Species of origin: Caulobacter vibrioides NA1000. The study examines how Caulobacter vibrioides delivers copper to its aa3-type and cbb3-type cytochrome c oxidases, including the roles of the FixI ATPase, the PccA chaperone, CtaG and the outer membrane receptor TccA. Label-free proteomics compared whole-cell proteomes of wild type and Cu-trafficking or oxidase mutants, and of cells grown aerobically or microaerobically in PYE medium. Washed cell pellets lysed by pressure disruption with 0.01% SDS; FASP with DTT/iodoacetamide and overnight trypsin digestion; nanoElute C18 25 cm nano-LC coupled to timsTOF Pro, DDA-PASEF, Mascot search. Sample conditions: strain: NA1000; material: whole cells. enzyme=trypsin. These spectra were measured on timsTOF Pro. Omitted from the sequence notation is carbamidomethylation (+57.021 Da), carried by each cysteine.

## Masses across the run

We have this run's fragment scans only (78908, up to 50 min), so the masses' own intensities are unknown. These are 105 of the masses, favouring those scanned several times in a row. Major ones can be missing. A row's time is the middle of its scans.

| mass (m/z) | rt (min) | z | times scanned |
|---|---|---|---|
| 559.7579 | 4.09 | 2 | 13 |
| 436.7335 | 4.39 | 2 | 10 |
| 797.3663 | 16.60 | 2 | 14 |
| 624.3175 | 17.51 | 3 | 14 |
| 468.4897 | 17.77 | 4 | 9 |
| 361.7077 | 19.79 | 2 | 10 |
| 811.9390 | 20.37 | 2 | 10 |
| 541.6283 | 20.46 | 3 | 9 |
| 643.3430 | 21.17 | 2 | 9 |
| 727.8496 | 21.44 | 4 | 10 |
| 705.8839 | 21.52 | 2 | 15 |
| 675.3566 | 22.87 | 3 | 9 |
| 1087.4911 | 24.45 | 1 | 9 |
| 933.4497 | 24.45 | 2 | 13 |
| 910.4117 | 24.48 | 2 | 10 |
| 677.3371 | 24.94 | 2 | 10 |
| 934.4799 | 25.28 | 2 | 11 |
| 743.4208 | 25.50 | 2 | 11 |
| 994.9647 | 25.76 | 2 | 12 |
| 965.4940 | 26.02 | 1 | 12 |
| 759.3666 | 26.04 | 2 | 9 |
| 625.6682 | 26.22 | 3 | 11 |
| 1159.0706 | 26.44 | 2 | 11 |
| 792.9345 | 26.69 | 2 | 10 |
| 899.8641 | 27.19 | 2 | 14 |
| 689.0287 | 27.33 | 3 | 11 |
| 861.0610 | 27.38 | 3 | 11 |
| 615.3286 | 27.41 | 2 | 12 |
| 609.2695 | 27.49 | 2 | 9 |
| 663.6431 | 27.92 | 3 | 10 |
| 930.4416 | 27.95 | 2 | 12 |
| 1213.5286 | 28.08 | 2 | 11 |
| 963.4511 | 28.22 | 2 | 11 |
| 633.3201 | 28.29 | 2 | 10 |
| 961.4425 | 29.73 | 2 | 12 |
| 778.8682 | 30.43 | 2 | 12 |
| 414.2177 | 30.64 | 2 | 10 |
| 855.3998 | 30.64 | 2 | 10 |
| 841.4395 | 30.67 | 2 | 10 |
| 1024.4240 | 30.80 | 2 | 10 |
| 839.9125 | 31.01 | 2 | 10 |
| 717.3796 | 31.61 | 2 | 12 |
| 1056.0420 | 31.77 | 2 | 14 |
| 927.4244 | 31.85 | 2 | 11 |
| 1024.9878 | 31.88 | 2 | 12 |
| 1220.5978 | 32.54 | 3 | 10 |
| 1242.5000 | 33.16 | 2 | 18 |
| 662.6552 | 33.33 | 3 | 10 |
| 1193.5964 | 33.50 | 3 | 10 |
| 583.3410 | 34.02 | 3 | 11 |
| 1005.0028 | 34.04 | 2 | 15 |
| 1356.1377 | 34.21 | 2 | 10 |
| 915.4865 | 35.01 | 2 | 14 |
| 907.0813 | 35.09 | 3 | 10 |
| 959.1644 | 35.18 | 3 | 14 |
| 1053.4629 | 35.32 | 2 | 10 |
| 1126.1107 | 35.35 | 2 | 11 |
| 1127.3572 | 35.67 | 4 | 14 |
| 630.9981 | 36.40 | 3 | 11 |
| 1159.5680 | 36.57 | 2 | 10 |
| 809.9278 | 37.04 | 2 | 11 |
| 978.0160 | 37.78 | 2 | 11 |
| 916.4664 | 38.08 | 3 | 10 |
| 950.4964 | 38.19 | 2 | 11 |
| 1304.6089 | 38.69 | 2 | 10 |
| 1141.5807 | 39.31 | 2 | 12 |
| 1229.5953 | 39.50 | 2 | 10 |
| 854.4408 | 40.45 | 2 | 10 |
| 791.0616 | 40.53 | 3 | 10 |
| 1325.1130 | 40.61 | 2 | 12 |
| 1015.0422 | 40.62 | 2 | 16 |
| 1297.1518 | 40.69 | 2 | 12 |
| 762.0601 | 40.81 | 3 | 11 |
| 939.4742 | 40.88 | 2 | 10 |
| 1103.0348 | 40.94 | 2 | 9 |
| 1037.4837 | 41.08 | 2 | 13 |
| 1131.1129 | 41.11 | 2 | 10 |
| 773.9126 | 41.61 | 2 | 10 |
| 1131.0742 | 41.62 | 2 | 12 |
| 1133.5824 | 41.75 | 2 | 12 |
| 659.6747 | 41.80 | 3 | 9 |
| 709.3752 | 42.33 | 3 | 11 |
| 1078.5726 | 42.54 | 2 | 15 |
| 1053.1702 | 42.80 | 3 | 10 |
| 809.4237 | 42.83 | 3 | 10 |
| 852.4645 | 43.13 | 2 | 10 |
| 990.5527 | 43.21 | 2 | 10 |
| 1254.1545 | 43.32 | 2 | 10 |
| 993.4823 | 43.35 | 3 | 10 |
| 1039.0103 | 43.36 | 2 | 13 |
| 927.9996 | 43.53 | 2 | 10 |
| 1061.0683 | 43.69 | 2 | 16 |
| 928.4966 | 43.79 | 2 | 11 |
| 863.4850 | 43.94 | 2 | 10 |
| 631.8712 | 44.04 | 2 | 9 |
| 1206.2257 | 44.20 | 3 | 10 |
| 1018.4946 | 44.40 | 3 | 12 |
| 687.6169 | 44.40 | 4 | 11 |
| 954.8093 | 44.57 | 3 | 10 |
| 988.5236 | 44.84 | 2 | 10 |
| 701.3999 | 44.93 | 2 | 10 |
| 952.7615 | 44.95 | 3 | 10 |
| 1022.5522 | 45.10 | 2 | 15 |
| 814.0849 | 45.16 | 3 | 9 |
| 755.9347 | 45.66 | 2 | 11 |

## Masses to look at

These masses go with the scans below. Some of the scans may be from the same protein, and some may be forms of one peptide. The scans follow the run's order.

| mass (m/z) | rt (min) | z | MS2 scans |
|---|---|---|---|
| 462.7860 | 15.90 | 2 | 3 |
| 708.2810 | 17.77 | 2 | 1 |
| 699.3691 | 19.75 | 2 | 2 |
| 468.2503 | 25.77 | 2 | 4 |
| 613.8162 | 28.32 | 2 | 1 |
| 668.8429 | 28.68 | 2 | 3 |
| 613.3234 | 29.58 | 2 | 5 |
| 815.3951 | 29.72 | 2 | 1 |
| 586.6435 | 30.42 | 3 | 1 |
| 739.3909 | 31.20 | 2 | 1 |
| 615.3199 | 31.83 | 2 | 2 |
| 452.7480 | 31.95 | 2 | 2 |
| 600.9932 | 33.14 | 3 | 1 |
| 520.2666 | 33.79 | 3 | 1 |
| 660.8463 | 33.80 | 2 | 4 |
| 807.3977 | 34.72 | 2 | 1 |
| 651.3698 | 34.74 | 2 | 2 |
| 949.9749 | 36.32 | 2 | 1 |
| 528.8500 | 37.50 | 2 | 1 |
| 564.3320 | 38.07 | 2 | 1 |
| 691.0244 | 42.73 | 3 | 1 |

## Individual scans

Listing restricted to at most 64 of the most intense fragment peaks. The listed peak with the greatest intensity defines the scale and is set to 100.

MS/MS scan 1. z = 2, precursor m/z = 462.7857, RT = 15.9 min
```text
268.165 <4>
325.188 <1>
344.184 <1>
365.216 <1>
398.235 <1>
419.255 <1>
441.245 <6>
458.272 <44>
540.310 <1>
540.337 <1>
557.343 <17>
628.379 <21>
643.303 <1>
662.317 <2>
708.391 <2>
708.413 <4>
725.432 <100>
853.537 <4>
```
Peaks accounted for: 268.165 -> int. PAV | 365.216 -> int. PAVP | 441.245 -> y4-17 | 458.272 -> y4 | 540.310 -> y5-17 | 557.343 -> y5 | 628.379 -> y6 | 725.432 -> y7
Best match: AKPAVPVSR
Confidence: 99%

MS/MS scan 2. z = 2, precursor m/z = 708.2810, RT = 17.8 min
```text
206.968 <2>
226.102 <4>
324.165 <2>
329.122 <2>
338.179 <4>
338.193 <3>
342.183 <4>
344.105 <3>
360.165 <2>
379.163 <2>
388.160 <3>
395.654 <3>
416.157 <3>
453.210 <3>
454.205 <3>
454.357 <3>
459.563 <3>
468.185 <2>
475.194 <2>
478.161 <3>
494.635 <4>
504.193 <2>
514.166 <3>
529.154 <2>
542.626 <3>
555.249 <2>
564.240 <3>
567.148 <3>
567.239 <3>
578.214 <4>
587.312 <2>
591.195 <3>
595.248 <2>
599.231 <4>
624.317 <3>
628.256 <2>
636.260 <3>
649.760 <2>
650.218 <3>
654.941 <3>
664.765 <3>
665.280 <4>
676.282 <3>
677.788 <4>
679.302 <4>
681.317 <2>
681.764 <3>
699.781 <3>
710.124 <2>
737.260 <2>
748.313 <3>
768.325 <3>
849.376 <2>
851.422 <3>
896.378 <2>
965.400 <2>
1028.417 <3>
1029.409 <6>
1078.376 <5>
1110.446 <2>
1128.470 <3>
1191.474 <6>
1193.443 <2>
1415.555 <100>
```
Peaks accounted for: 338.179 -> y2 | 360.165 -> a3 | 388.160 -> b3 | 453.210 -> y3 | 564.240 -> y4-18 | 650.218 -> b5 | 664.765 -> y10^2 | 676.282 -> prec-64^2 | 679.302 -> y5 | 699.781 -> prec-17^2 | 737.260 -> b6 | 748.313 -> y6-18 | 849.376 -> y7-64 | 1028.417 -> y8 | 1078.376 -> b9 | 1191.474 -> y9 | 1415.555 -> prec
Best match: SHYDM[Oxidation]SPEDYR
Confidence: 99%

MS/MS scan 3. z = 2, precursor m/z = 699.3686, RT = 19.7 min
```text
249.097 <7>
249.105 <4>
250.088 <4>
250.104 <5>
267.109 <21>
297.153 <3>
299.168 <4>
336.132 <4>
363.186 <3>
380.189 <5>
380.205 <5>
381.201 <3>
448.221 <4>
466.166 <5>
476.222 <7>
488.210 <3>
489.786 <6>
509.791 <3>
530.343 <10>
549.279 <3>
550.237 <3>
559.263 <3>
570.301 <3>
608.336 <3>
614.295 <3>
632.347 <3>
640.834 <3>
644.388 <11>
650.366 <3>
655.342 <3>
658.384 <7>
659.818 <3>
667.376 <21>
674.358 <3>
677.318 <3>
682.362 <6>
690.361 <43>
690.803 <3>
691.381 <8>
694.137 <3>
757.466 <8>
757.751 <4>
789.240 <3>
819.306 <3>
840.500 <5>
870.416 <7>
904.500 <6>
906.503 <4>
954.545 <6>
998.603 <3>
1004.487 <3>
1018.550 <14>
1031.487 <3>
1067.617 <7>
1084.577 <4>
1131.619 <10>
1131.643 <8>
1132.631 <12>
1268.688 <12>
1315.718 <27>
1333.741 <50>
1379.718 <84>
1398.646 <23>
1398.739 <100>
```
Peaks accounted for: 249.097 -> b2-18 | 267.109 -> b2 | 380.189 -> b3 | 476.222 -> b4-18 | 530.343 -> y4 | 644.388 -> y5 | 690.361 -> prec-18^2 | 757.466 -> y6 | 840.500 -> y7-64 | 904.500 -> y7 | 954.545 -> y8-64 | 1018.550 -> y8 | 1131.619 -> y9 | 1132.631 -> y9 13C | 1268.688 -> y10
Best match: EHLNM[Oxidation]LNNLKR
Confidence: 99%

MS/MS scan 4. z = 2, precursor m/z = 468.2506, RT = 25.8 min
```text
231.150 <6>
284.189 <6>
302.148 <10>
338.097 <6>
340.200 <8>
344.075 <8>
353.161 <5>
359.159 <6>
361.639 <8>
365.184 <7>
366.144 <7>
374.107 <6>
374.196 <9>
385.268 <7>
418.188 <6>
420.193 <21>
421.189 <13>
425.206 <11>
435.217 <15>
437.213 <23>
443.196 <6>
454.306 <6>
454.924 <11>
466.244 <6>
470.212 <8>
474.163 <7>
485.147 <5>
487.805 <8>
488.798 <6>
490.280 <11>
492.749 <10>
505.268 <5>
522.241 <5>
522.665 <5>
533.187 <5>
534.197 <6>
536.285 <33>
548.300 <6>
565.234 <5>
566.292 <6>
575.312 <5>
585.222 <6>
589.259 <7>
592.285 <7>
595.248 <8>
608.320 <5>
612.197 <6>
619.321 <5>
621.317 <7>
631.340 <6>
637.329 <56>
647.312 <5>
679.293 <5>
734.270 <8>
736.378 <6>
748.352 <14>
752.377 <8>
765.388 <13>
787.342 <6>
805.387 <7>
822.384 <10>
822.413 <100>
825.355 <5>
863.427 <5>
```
Peaks accounted for: no assignments
Best match: no confident match

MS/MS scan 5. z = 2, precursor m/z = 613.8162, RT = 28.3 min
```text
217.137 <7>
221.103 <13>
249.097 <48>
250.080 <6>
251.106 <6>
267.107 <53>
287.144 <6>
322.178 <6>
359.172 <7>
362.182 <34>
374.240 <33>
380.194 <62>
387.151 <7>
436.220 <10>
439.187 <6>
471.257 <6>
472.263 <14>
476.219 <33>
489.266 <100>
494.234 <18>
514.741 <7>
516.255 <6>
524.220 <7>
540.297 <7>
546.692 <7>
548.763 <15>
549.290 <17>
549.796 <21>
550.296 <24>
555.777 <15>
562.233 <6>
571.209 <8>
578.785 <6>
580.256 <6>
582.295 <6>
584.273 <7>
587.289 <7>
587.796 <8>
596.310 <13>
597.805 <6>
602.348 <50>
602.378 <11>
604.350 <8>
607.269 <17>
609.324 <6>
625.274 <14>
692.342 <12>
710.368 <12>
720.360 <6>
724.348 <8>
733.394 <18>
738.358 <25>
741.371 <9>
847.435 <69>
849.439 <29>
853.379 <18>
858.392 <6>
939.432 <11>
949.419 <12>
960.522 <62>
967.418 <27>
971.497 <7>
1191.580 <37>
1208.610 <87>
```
Compared with scan 3, this peptide measures about 171.10 Da lighter. Recurring here: that scan's b2 and b3. Moved by the same mass: scan 3's y7 to 733.394 (y6 here), y8 to 847.435 (y7 here), y9 to 960.522 (y8 here).
Peaks accounted for: 249.097 -> b2-18 | 267.107 -> b2 | 359.172 -> int. LNM | 362.182 -> b3-18 | 374.240 -> y3 | 380.194 -> b3 | 471.257 -> y4-18 | 476.219 -> b4-18 | 489.266 -> y4 | 494.234 -> b4 | 549.290 -> y9^2 | 549.796 -> y9^2 13C | 550.296 -> y9^2 13C2 | 602.348 -> y5 | 607.269 -> b5-18 | 625.274 -> b5 | 710.368 -> a6 | 720.360 -> b6-18 | 733.394 -> y6 | 738.358 -> b6 | 847.435 -> y7 | 853.379 -> b7 | 939.432 -> a8 | 949.419 -> b8-18 | 960.522 -> y8 | 967.418 -> b8
Best match: EHLNMLN[Deamidated]NLK
Confidence: 99%

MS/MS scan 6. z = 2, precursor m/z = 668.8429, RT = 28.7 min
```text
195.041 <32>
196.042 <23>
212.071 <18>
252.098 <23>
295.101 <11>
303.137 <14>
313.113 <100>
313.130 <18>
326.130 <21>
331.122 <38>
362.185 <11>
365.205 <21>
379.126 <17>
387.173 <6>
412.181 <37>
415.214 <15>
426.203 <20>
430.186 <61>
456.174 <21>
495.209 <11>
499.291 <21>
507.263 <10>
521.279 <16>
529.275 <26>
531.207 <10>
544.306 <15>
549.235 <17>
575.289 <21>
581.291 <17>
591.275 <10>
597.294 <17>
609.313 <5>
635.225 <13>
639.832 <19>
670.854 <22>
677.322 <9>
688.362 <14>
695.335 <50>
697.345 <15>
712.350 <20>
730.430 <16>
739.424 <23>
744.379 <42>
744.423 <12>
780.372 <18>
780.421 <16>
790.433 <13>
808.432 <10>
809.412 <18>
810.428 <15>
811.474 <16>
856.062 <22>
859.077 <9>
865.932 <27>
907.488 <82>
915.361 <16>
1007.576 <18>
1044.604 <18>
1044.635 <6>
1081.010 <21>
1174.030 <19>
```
Peaks accounted for: 212.071 -> b2-18 | 313.113 -> b3-18 | 331.122 -> b3 | 379.126 -> int. SSGM[Oxidation] | 412.181 -> b4-18 | 415.214 -> int. DTVV | 430.186 -> b4 | 521.279 -> y5 | 544.306 -> y6-64 | 591.275 -> y6-17 | 677.322 -> y7-18 | 695.335 -> y7 | 712.350 -> b7-17 | 744.423 -> y8-64 | 808.432 -> y8 | 907.488 -> y9
Best match: NDTVVLSSGM[Oxidation]IGK
Confidence: 90%

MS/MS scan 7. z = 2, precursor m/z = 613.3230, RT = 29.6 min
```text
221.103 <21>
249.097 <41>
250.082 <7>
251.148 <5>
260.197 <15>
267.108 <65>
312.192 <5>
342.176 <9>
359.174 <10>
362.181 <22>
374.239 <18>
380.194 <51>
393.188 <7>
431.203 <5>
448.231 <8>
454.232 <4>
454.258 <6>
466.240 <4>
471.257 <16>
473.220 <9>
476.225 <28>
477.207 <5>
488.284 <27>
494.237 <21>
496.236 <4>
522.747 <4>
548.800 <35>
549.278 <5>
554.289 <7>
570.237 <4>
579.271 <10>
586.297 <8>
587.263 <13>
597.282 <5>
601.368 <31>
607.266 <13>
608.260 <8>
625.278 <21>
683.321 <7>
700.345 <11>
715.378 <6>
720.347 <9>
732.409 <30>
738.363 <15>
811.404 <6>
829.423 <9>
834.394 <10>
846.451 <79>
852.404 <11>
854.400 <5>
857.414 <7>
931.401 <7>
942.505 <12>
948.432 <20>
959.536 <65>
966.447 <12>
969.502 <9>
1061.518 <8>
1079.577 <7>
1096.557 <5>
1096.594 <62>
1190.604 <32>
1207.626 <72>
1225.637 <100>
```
Against scan 5, the neutral mass is about 0.99 Da lighter. The peaks in common include that scan's b2, b3, b4, b5, b6 and y3. Shifted by that mass: scan 5's b7 to 852.404, b8 to 966.447, y4 to 488.284, y5 to 601.368, y6 to 732.409.
Peaks accounted for: 249.097 -> b2-18 | 260.197 -> y2 | 267.108 -> b2 | 342.176 -> int. LNN | 359.174 -> int. LNM | 362.181 -> b3-18 | 374.239 -> y3 | 380.194 -> b3 | 466.240 -> a4 | 471.257 -> y4-17 | 473.220 -> int. NMLN | 476.225 -> b4-18 | 477.207 -> b4-17 | 488.284 -> y4 | 494.237 -> b4 | 496.236 -> int. HLNM | 548.800 -> y9^2 | 597.282 -> a5 | 601.368 -> y5 | 607.266 -> b5-18 | 625.278 -> b5 | 715.378 -> y6-17 | 720.347 -> b6-18 | 732.409 -> y6 | 738.363 -> b6 | 829.423 -> y7-17 | 834.394 -> b7-18 | 846.451 -> y7 | 852.404 -> b7 | 942.505 -> y8-17 | 948.432 -> b8-18 | 959.536 -> y8 | 966.447 -> b8 | 1061.518 -> b9-18 | 1079.577 -> y9-17 | 1096.594 -> y9 | 1225.637 -> prec
Best match: EHLNMLNNLK
Confidence: 99%

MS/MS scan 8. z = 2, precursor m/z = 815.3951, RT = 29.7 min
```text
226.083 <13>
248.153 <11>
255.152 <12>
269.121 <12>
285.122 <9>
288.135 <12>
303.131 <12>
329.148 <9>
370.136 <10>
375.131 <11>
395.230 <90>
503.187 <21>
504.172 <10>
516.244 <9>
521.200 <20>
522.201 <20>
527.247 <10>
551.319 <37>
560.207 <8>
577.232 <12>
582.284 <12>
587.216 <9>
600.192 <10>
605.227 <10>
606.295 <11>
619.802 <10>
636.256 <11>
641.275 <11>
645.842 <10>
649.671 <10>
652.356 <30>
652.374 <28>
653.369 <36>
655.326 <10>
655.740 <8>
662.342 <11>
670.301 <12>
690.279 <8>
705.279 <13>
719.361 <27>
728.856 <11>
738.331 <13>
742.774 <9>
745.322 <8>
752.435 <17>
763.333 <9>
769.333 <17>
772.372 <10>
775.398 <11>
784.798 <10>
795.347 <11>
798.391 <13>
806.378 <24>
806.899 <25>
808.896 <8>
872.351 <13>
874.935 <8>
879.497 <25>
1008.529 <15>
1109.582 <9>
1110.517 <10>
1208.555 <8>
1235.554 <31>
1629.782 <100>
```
Peaks accounted for: 285.122 -> b3-18 | 303.131 -> b3 | 395.230 -> y3 | 503.187 -> b5-18 | 504.172 -> b5-17 | 521.200 -> b5 | 551.319 -> y5 | 605.227 -> b6-17 | 619.802 -> y11-18^2 | 652.374 -> y6 | 655.326 -> y12-18^2 | 719.361 -> y13-18^2 | 806.378 -> prec-18^2 | 879.497 -> y8 | 1008.529 -> y9 | 1109.582 -> y10 | 1235.554 -> b12 | 1629.782 -> prec
Best match: SSQAM[Oxidation]TEQVTGVFTK
Confidence: 99%

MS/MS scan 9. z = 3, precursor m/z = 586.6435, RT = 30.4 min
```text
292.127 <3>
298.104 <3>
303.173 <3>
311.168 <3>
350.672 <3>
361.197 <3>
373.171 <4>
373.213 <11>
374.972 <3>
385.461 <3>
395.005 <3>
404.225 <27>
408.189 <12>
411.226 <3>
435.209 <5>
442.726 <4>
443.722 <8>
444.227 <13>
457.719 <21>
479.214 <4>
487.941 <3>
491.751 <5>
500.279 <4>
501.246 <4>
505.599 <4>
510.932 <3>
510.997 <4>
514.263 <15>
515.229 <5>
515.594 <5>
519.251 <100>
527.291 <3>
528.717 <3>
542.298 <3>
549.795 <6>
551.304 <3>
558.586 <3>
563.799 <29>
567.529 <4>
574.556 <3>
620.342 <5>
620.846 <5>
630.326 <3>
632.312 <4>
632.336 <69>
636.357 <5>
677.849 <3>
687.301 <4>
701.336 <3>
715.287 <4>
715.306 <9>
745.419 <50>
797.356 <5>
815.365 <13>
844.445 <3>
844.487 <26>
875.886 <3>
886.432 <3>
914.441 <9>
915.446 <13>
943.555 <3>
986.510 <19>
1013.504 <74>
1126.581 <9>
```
Peaks accounted for: 303.173 -> y3 | 350.672 -> b6^2 | 373.213 -> y7^2 | 404.225 -> y4 | 408.189 -> b7^2 | 457.719 -> b8^2 | 501.246 -> y5-18 | 519.251 -> y5 | 563.799 -> b10^2 | 620.342 -> b11^2 | 620.846 -> b11^2 13C | 632.336 -> y6 | 677.849 -> b12^2 | 745.419 -> y7 | 797.356 -> b7-18 | 815.365 -> b7 | 844.487 -> y8 | 914.441 -> b8 | 943.555 -> y9 | 1013.504 -> b9 | 1126.581 -> b10
Best match: AKAEHYDVVLIDTAGR
Confidence: 99%

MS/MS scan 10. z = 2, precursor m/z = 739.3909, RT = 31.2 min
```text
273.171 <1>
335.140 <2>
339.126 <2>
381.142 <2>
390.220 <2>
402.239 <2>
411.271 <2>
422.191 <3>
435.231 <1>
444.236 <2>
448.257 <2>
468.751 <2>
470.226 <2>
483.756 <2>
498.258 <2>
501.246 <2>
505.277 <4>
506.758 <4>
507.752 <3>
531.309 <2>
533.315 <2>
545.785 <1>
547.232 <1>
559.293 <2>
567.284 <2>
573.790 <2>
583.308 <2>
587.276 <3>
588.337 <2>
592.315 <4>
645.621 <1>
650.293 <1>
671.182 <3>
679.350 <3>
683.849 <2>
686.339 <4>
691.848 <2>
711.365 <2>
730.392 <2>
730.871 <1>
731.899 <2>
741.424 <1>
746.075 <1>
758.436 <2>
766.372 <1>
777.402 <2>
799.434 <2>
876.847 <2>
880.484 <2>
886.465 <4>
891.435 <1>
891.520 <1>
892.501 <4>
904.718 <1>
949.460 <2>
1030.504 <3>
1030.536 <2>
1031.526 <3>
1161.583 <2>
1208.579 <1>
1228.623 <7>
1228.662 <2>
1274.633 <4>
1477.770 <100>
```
Peaks accounted for: 448.257 -> y4 | 505.277 -> y5 | 506.758 -> b10-18^2 | 587.276 -> b5 | 592.315 -> y6 | 679.350 -> y7 | 686.339 -> b6 | 730.392 -> prec-18^2 | 730.871 -> prec-17^2 | 799.434 -> b7 | 886.465 -> b8 | 1030.504 -> b10 | 1274.633 -> b12 | 1477.770 -> prec
Best match: RN[Deamidated]DTVVLSSGMIGK
Confidence: 95%

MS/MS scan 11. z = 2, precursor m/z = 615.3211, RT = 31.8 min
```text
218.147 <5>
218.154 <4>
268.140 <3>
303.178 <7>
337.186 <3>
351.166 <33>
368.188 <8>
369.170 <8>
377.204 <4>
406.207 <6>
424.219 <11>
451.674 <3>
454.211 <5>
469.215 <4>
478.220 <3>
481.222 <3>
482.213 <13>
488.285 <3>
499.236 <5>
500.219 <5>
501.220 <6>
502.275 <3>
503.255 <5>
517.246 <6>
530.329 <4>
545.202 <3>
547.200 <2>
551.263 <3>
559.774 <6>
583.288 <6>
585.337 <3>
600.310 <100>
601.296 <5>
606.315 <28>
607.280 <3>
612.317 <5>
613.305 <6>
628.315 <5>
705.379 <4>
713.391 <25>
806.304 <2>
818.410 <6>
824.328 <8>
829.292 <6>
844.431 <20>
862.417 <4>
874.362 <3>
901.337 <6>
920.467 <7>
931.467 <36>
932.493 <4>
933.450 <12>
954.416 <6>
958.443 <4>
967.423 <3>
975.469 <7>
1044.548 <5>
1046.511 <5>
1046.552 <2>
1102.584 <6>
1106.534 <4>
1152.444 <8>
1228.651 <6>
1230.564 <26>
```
Peaks accounted for: 303.178 -> y2 | 368.188 -> b4-18 | 369.170 -> b4-17 | 499.236 -> b5-18 | 500.219 -> b5-17 | 503.255 -> y4 | 517.246 -> b5 | 583.288 -> y5-17 | 600.310 -> y5 | 606.315 -> prec-18^2 | 612.317 -> b6-18 | 613.305 -> b6-17 | 713.391 -> y6 | 844.431 -> y7 | 931.467 -> y8 | 1044.548 -> y9
Best match: QGLSMLPAEQR
Confidence: 99%

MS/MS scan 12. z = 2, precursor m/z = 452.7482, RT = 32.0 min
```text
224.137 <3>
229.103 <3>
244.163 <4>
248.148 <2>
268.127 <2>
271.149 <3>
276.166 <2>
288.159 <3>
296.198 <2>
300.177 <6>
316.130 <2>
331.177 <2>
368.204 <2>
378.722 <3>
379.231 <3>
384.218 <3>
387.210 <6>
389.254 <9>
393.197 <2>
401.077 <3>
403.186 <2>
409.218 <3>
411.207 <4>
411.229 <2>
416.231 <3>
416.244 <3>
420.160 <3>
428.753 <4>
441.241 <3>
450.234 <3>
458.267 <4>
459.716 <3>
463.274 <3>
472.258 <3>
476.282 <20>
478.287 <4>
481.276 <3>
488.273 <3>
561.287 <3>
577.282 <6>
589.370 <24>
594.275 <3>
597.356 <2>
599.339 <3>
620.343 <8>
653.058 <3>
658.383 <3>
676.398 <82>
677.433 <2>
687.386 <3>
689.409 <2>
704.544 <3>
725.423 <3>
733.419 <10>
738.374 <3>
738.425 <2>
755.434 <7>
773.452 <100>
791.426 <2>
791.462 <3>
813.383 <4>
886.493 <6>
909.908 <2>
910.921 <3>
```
Peaks accounted for: 229.103 -> b2 | 276.166 -> y2 | 316.130 -> b3 | 378.722 -> y7-17^2 | 389.254 -> y3 | 411.207 -> b4-18 | 458.267 -> y4-18 | 476.282 -> y4 | 589.370 -> y5 | 599.339 -> int. PSLSIT | 658.383 -> y6-18 | 676.398 -> y6 | 755.434 -> y7-18 | 773.452 -> y7
Best match: MPSLSITR
Confidence: 99%

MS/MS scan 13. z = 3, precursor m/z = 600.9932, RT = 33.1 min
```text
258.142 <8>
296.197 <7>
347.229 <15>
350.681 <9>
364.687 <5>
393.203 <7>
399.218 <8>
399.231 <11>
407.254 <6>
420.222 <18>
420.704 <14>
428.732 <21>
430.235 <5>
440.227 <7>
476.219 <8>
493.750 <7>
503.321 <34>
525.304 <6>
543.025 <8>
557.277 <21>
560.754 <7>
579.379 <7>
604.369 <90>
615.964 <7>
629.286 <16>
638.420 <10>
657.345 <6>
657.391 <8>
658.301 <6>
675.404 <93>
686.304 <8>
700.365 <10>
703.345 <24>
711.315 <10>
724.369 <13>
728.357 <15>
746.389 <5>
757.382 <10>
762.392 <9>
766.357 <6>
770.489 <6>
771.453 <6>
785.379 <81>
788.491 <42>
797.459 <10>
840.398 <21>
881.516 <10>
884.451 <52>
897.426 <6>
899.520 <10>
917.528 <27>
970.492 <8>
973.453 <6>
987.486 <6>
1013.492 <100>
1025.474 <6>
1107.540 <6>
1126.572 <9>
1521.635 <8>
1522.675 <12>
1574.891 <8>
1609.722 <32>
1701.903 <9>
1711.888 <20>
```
Peaks accounted for: 347.229 -> y3 | 364.687 -> b6^2 | 503.321 -> y5 | 604.369 -> y6 | 629.286 -> b5 | 657.391 -> y7-18 | 675.404 -> y7 | 700.365 -> a6 | 728.357 -> b6 | 757.382 -> a7 | 770.489 -> y8-18 | 771.453 -> y8-17 | 785.379 -> b7 | 788.491 -> y8 | 884.451 -> b8 | 899.520 -> y9-18 | 917.528 -> y9 | 1013.492 -> b9 | 1126.572 -> b10 | 1701.903 -> y16
Best match: VEDREVGVEIATGVTVK
Confidence: 99%

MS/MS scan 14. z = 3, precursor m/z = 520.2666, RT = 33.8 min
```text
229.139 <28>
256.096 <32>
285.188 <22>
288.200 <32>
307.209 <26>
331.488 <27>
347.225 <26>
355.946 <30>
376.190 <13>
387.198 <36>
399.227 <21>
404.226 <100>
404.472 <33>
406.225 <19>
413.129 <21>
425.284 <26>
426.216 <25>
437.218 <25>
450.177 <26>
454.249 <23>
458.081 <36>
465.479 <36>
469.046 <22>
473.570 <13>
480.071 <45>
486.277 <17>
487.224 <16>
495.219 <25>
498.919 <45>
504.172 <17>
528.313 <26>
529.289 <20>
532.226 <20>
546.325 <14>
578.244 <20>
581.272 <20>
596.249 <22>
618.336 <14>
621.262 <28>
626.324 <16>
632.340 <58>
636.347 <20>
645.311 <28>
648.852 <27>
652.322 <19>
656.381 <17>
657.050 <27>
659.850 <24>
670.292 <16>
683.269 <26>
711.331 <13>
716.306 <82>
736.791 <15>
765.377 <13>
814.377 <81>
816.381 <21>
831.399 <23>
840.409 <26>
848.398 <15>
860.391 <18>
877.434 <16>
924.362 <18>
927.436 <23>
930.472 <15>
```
Relative to scan 9, this peptide measures about 199.13 Da lighter. The peaks in common include that scan's y4 and y6. Moved by the same mass: that scan's b9 to 814.377 (b7 here).
Peaks accounted for: 387.198 -> y4-17 | 404.226 -> y4 | 632.340 -> y6 | 814.377 -> b7
Best match: AEHYDVVLIDTAGR
Confidence: 60%
Could also be: something else [40%]

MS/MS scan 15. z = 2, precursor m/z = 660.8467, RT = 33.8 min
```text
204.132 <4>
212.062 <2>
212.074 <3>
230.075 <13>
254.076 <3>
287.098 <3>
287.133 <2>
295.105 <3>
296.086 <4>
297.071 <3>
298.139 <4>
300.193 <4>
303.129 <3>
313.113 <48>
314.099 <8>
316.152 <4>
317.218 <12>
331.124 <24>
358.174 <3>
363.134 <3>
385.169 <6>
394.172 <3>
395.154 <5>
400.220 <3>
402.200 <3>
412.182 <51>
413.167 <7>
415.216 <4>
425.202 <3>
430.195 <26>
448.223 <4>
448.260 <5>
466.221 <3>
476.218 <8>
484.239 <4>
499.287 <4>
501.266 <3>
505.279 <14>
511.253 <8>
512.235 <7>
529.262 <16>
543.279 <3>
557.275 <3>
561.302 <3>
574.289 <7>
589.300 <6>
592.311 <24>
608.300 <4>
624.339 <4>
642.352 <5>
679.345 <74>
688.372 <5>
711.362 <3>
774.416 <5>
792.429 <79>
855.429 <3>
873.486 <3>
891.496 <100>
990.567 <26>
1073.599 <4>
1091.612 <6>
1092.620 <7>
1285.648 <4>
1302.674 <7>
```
Compared with scan 6, this peptide measures about 15.99 Da lighter. The peaks in common include scan 6's b3 and b4. Shifted by that mass: scan 6's y5 to 505.279, y7 to 679.345, y8 to 792.429, y9 to 891.496.
Peaks accounted for: 204.132 -> y2 | 230.075 -> b2 | 298.139 -> int. DTV-18 | 300.193 -> y3-17 | 303.129 -> a3 | 313.113 -> b3-18 | 314.099 -> b3-17 | 316.152 -> int. DTV | 317.218 -> y3 | 331.124 -> b3 | 363.134 -> int. SSGM | 402.200 -> a4 | 412.182 -> b4-18 | 413.167 -> b4-17 | 415.216 -> int. DTVV | 430.195 -> b4 | 448.260 -> y4 | 501.266 -> a5 | 505.279 -> y5 | 511.253 -> b5-18 | 512.235 -> b5-17 | 529.262 -> b5 | 592.311 -> y6 | 624.339 -> b6-18 | 642.352 -> b6 | 679.345 -> y7 | 711.362 -> b7-18 | 774.416 -> y8-18 | 792.429 -> y8 | 855.429 -> b9-18 | 873.486 -> y9-18 | 891.496 -> y9 | 990.567 -> y10 | 1073.599 -> y11-18 | 1091.612 -> y11 | 1092.620 -> y11 13C
Best match: NDTVVLSSGMIGK
Confidence: 99%

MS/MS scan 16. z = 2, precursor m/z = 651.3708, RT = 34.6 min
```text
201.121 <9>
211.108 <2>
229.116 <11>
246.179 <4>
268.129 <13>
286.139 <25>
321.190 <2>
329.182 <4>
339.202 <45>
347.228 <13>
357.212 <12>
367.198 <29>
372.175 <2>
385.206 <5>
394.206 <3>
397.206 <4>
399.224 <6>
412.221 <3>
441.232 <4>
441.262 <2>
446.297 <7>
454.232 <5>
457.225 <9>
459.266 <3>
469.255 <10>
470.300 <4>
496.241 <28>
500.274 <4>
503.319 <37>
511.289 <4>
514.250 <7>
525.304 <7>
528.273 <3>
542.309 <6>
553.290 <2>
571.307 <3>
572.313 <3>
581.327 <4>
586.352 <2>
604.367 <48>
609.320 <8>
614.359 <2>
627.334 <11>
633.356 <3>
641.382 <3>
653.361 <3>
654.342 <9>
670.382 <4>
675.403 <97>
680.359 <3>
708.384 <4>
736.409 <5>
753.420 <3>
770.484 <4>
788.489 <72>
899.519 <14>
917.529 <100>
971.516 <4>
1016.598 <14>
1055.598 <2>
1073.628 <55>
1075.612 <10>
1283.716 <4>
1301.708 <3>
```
Compared with scan 13, this peptide measures about 499.23 Da lighter. Recurring here: scan 13's y3, y5, y6, y7, y8 and y9. Shifted by that mass: that scan's b9 to 514.250 (b5 here), b10 to 627.334 (b6 here).
Peaks accounted for: 201.121 -> a2 | 211.108 -> b2-18 | 229.116 -> b2 | 246.179 -> y2 | 268.129 -> b3-18 | 286.139 -> b3 | 329.182 -> int. ATGV | 347.228 -> y3 | 357.212 -> a4 | 367.198 -> b4-18 | 385.206 -> b4 | 399.224 -> int. GVEI | 446.297 -> y4 | 459.266 -> y9^2 | 496.241 -> b5-18 | 503.319 -> y5 | 514.250 -> b5 | 586.352 -> y6-18 | 604.367 -> y6 | 609.320 -> b6-18 | 627.334 -> b6 | 675.403 -> y7 | 680.359 -> b7-18 | 770.484 -> y8-18 | 788.489 -> y8 | 899.519 -> y9-18 | 917.529 -> y9 | 1016.598 -> y10 | 1055.598 -> y11-18 | 1073.628 -> y11
Best match: EVGVEIATGVTVK
Confidence: 99%

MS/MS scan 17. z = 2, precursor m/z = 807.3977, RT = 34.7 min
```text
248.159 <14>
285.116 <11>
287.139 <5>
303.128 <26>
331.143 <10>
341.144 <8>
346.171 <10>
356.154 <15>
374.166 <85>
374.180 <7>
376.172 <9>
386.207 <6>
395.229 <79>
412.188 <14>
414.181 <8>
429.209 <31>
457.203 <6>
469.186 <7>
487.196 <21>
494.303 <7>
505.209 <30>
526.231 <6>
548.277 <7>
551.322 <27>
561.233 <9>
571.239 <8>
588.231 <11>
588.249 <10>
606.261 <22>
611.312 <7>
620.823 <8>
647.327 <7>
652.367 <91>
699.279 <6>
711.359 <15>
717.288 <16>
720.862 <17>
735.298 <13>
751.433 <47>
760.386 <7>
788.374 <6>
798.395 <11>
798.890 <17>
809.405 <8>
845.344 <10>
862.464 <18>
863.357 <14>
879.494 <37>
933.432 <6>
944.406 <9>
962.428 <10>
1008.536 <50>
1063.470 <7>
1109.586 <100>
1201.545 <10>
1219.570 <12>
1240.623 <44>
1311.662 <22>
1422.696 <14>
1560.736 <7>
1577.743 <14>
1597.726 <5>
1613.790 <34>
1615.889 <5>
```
Against scan 8, this peptide measures about 15.99 Da lighter. The peaks in common include scan 8's b3, y3, y5, y6, y8, y9 and y10. Moved by the same mass: that scan's b5 to 505.209, b12 to 1219.570.
Peaks accounted for: 248.159 -> y2 | 285.116 -> b3-18 | 303.128 -> b3 | 331.143 -> int. QAM | 346.171 -> a4 | 356.154 -> b4-18 | 374.166 -> b4 | 386.207 -> int. QVTG | 395.229 -> y3 | 487.196 -> b5-18 | 494.303 -> y4 | 505.209 -> b5 | 551.322 -> y5 | 588.249 -> b6-18 | 606.261 -> b6 | 620.823 -> y11^2 | 647.327 -> y12-18^2 | 652.367 -> y6 | 711.359 -> y13-18^2 | 717.288 -> b7-18 | 735.298 -> b7 | 751.433 -> y7 | 798.395 -> prec-18^2 | 798.890 -> prec-17^2 | 845.344 -> b8-18 | 862.464 -> y8-17 | 863.357 -> b8 | 879.494 -> y8 | 944.406 -> b9-18 | 962.428 -> b9 | 1008.536 -> y9 | 1063.470 -> b10 | 1109.586 -> y10 | 1201.545 -> b12-18 | 1219.570 -> b12 | 1240.623 -> y11 | 1311.662 -> y12 | 1422.696 -> y13-17 | 1613.790 -> prec
Best match: SSQAMTEQVTGVFTK
Confidence: 99%

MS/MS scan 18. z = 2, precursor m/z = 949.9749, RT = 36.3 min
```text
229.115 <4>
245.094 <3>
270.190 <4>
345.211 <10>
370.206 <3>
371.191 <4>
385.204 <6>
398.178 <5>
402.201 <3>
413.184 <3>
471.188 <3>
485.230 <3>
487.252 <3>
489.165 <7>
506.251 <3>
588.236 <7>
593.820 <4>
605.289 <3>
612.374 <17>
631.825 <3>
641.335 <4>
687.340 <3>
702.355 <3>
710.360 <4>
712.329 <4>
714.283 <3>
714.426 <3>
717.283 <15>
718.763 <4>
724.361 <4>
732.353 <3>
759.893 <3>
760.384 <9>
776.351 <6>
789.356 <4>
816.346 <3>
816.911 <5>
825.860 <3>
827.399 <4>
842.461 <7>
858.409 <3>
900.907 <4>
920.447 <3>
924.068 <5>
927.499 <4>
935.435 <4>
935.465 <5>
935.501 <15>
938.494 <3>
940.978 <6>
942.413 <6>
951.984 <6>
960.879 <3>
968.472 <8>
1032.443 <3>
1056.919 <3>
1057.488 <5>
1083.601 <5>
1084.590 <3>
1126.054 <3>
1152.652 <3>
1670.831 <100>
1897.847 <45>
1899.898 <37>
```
Peaks accounted for: 229.115 -> b2 | 345.211 -> y3 | 371.191 -> int. QIE | 489.165 -> int. PM[Oxidation]DE | 588.236 -> b5 | 612.374 -> y6 | 717.283 -> b6 | 816.346 -> b7 | 827.399 -> y15-17^2 | 842.461 -> y8 | 940.978 -> prec-18^2 | 1057.488 -> b9 | 1083.601 -> y10 | 1670.831 -> y15
Best match: DLPM[Oxidation]DEVQIETPVAPTK
Confidence: 90%

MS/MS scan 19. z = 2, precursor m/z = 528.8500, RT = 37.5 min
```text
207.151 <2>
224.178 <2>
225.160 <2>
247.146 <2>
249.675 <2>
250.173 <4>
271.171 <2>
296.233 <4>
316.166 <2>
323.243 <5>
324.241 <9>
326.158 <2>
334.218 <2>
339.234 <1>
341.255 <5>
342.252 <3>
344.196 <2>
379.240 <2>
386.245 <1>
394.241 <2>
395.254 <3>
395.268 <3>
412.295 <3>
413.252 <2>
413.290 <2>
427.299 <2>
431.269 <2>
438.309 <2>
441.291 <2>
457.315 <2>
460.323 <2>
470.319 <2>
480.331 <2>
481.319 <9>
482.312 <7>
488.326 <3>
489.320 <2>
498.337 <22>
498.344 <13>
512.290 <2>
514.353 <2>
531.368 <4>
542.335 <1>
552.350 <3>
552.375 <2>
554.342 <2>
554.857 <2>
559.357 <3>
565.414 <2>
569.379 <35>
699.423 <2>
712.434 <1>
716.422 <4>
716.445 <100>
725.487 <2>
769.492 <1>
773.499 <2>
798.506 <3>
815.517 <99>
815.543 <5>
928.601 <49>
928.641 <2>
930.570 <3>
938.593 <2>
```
Peaks accounted for: 224.178 -> b2-18 | 225.160 -> b2-17 | 247.146 -> int. VF | 249.675 -> y4^2 | 316.166 -> int. FAP | 323.243 -> b3-18 | 341.255 -> b3 | 395.268 -> int. APIL | 431.269 -> int. LVFA | 470.319 -> b4-18 | 480.331 -> y4-18 | 481.319 -> y4-17 | 488.326 -> b4 | 498.337 -> y4 | 531.368 -> a5 | 542.335 -> b5-17 | 552.350 -> y5-17 | 559.357 -> b5 | 569.379 -> y5 | 699.423 -> y6-17 | 716.445 -> y6 | 769.492 -> b7 | 815.517 -> y7 | 928.601 -> y8
Best match: KLVFAPILR
Confidence: 99%

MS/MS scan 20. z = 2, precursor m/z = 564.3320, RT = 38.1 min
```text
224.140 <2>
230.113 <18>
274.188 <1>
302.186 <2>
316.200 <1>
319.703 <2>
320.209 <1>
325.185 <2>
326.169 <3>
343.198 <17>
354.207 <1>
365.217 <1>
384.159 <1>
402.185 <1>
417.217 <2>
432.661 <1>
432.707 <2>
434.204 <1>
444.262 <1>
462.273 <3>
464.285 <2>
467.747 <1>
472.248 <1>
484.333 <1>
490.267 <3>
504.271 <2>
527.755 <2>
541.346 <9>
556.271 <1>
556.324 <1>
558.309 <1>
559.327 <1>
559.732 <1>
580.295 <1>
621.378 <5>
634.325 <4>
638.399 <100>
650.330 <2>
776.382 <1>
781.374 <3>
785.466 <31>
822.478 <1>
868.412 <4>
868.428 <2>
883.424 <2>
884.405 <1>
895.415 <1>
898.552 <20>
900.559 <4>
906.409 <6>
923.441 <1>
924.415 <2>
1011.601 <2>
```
Peaks accounted for: 230.113 -> b2 | 274.188 -> y2 | 319.703 -> y6^2 | 325.185 -> b3-18 | 326.169 -> b3-17 | 343.198 -> b3 | 365.217 -> int. PGPI | 462.273 -> a4 | 464.285 -> int. PGPIV | 490.267 -> b4 | 541.346 -> y5 | 621.378 -> y6-17 | 638.399 -> y6 | 785.466 -> y7 | 898.552 -> y8
Best match: TQLFPGPIVR
Confidence: 99%

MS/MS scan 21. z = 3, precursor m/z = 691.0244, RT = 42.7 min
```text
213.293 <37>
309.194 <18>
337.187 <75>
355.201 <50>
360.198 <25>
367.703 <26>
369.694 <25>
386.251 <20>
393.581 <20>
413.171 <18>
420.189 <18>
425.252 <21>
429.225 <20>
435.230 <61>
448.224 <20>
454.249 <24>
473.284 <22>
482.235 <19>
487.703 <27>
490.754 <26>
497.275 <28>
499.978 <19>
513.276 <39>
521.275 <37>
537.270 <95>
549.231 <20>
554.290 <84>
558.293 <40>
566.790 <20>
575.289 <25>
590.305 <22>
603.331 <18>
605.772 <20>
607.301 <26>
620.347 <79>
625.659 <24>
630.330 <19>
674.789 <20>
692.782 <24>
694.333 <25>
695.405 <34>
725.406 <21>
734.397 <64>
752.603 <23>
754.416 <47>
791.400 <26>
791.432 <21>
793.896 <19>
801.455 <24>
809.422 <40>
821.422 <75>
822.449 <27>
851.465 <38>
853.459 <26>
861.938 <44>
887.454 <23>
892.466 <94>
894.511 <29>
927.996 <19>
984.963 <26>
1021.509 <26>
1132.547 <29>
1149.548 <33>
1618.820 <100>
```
Peaks accounted for: 355.201 -> int. PGVT | 360.198 -> y3 | 367.703 -> y6^2 | 420.189 -> int. ASNF | 435.230 -> b5-18 | 473.284 -> y4 | 497.275 -> int. PSALQ | 537.270 -> b6-17 | 554.290 -> b6 | 575.289 -> y10^2 | 603.331 -> y5-17 | 620.347 -> y5 | 734.397 -> y6 | 791.400 -> b9-18 | 809.422 -> b9 | 821.422 -> y7 | 892.466 -> y8 | 1021.509 -> y9 | 1132.547 -> y10-17 | 1149.548 -> y10 | 1618.820 -> y15
Best match: QAPGVTPSALQEASNFLNAR
Confidence: 99%

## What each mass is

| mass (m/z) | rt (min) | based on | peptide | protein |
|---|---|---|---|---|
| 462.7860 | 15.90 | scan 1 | AKPAVPVSR | ROS/MUCR transcriptional regulator (A0A0H3C7B0) |
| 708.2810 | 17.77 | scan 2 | SHYDM[Oxidation]SPEDYR | ROS/MUCR transcriptional regulator (A0A0H3C7B0) |
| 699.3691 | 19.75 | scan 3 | EHLNM[Oxidation]LNNLKR | Sec translocon accessory complex subunit YajC (A0A0H3CB17) |
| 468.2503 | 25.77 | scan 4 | unlabelled | - |
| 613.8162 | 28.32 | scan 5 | EHLNMLN[Deamidated]NLK | Sec translocon accessory complex subunit YajC (A0A0H3CB17) |
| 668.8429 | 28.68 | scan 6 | NDTVVLSSGM[Oxidation]IGK | Sec translocon accessory complex subunit YajC (A0A0H3CB17) |
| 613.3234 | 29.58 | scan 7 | EHLNMLNNLK | Sec translocon accessory complex subunit YajC (A0A0H3CB17) |
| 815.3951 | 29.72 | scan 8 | SSQAM[Oxidation]TEQVTGVFTK | ftsY |
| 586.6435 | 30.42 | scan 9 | AKAEHYDVVLIDTAGR | ftsY |
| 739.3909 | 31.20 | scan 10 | RN[Deamidated]DTVVLSSGMIGK | Sec translocon accessory complex subunit YajC (A0A0H3CB17) |
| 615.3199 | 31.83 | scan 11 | QGLSMLPAEQR | sigT |
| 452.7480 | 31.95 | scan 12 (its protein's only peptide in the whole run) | MPSLSITR | lspA (rests on one peptide) |
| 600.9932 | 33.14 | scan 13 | VEDREVGVEIATGVTVK | Sec translocon accessory complex subunit YajC (A0A0H3CB17) |
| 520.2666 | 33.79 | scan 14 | AEHYDVVLIDTAGR (uncertain) | ftsY, if the peptide is right |
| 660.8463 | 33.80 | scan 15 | NDTVVLSSGMIGK | Sec translocon accessory complex subunit YajC (A0A0H3CB17) |
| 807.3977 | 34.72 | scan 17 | SSQAMTEQVTGVFTK | ftsY |
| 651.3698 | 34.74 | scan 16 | EVGVEIATGVTVK | Sec translocon accessory complex subunit YajC (A0A0H3CB17) |
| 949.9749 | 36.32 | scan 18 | DLPM[Oxidation]DEVQIETPVAPTK | upp |
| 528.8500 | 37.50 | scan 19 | KLVFAPILR | upp |
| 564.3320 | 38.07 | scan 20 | TQLFPGPIVR | hrcA |
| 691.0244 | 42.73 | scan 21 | QAPGVTPSALQEASNFLNAR | hrcA |

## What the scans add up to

- Scans 1 and 2: 2 peptides of ROS/MUCR transcriptional regulator (CCNA_01418, A0A0H3C7B0). These scans cover residues 68-76 and 101-111 of its 148 residues.
- Scans 3, 5, 6, 7, 10, 13, 15 and 16: 6 peptides of Sec translocon accessory complex subunit YajC (CCNA_02071, A0A0H3CB17). These scans cover residues 37-60 and 64-80 of its 103 residues.
- Scans 8, 9 and 17: 2 peptides of Signal recognition particle receptor FtsY (ftsY, A0A0H3CEE0). These scans cover residues 22-36 and 187-202 of its 313 residues. Scan 14 may belong here too.
- Scans 18 and 19: 2 peptides of Uracil phosphoribosyltransferase (upp, B8GYP3). These scans cover residues 47-63 and 71-79 of its 209 residues.
- Scans 20 and 21: 2 peptides of Heat-inducible transcription repressor HrcA (hrcA, B8GXP3). These scans cover residues 2-11 and 179-198 of its 358 residues.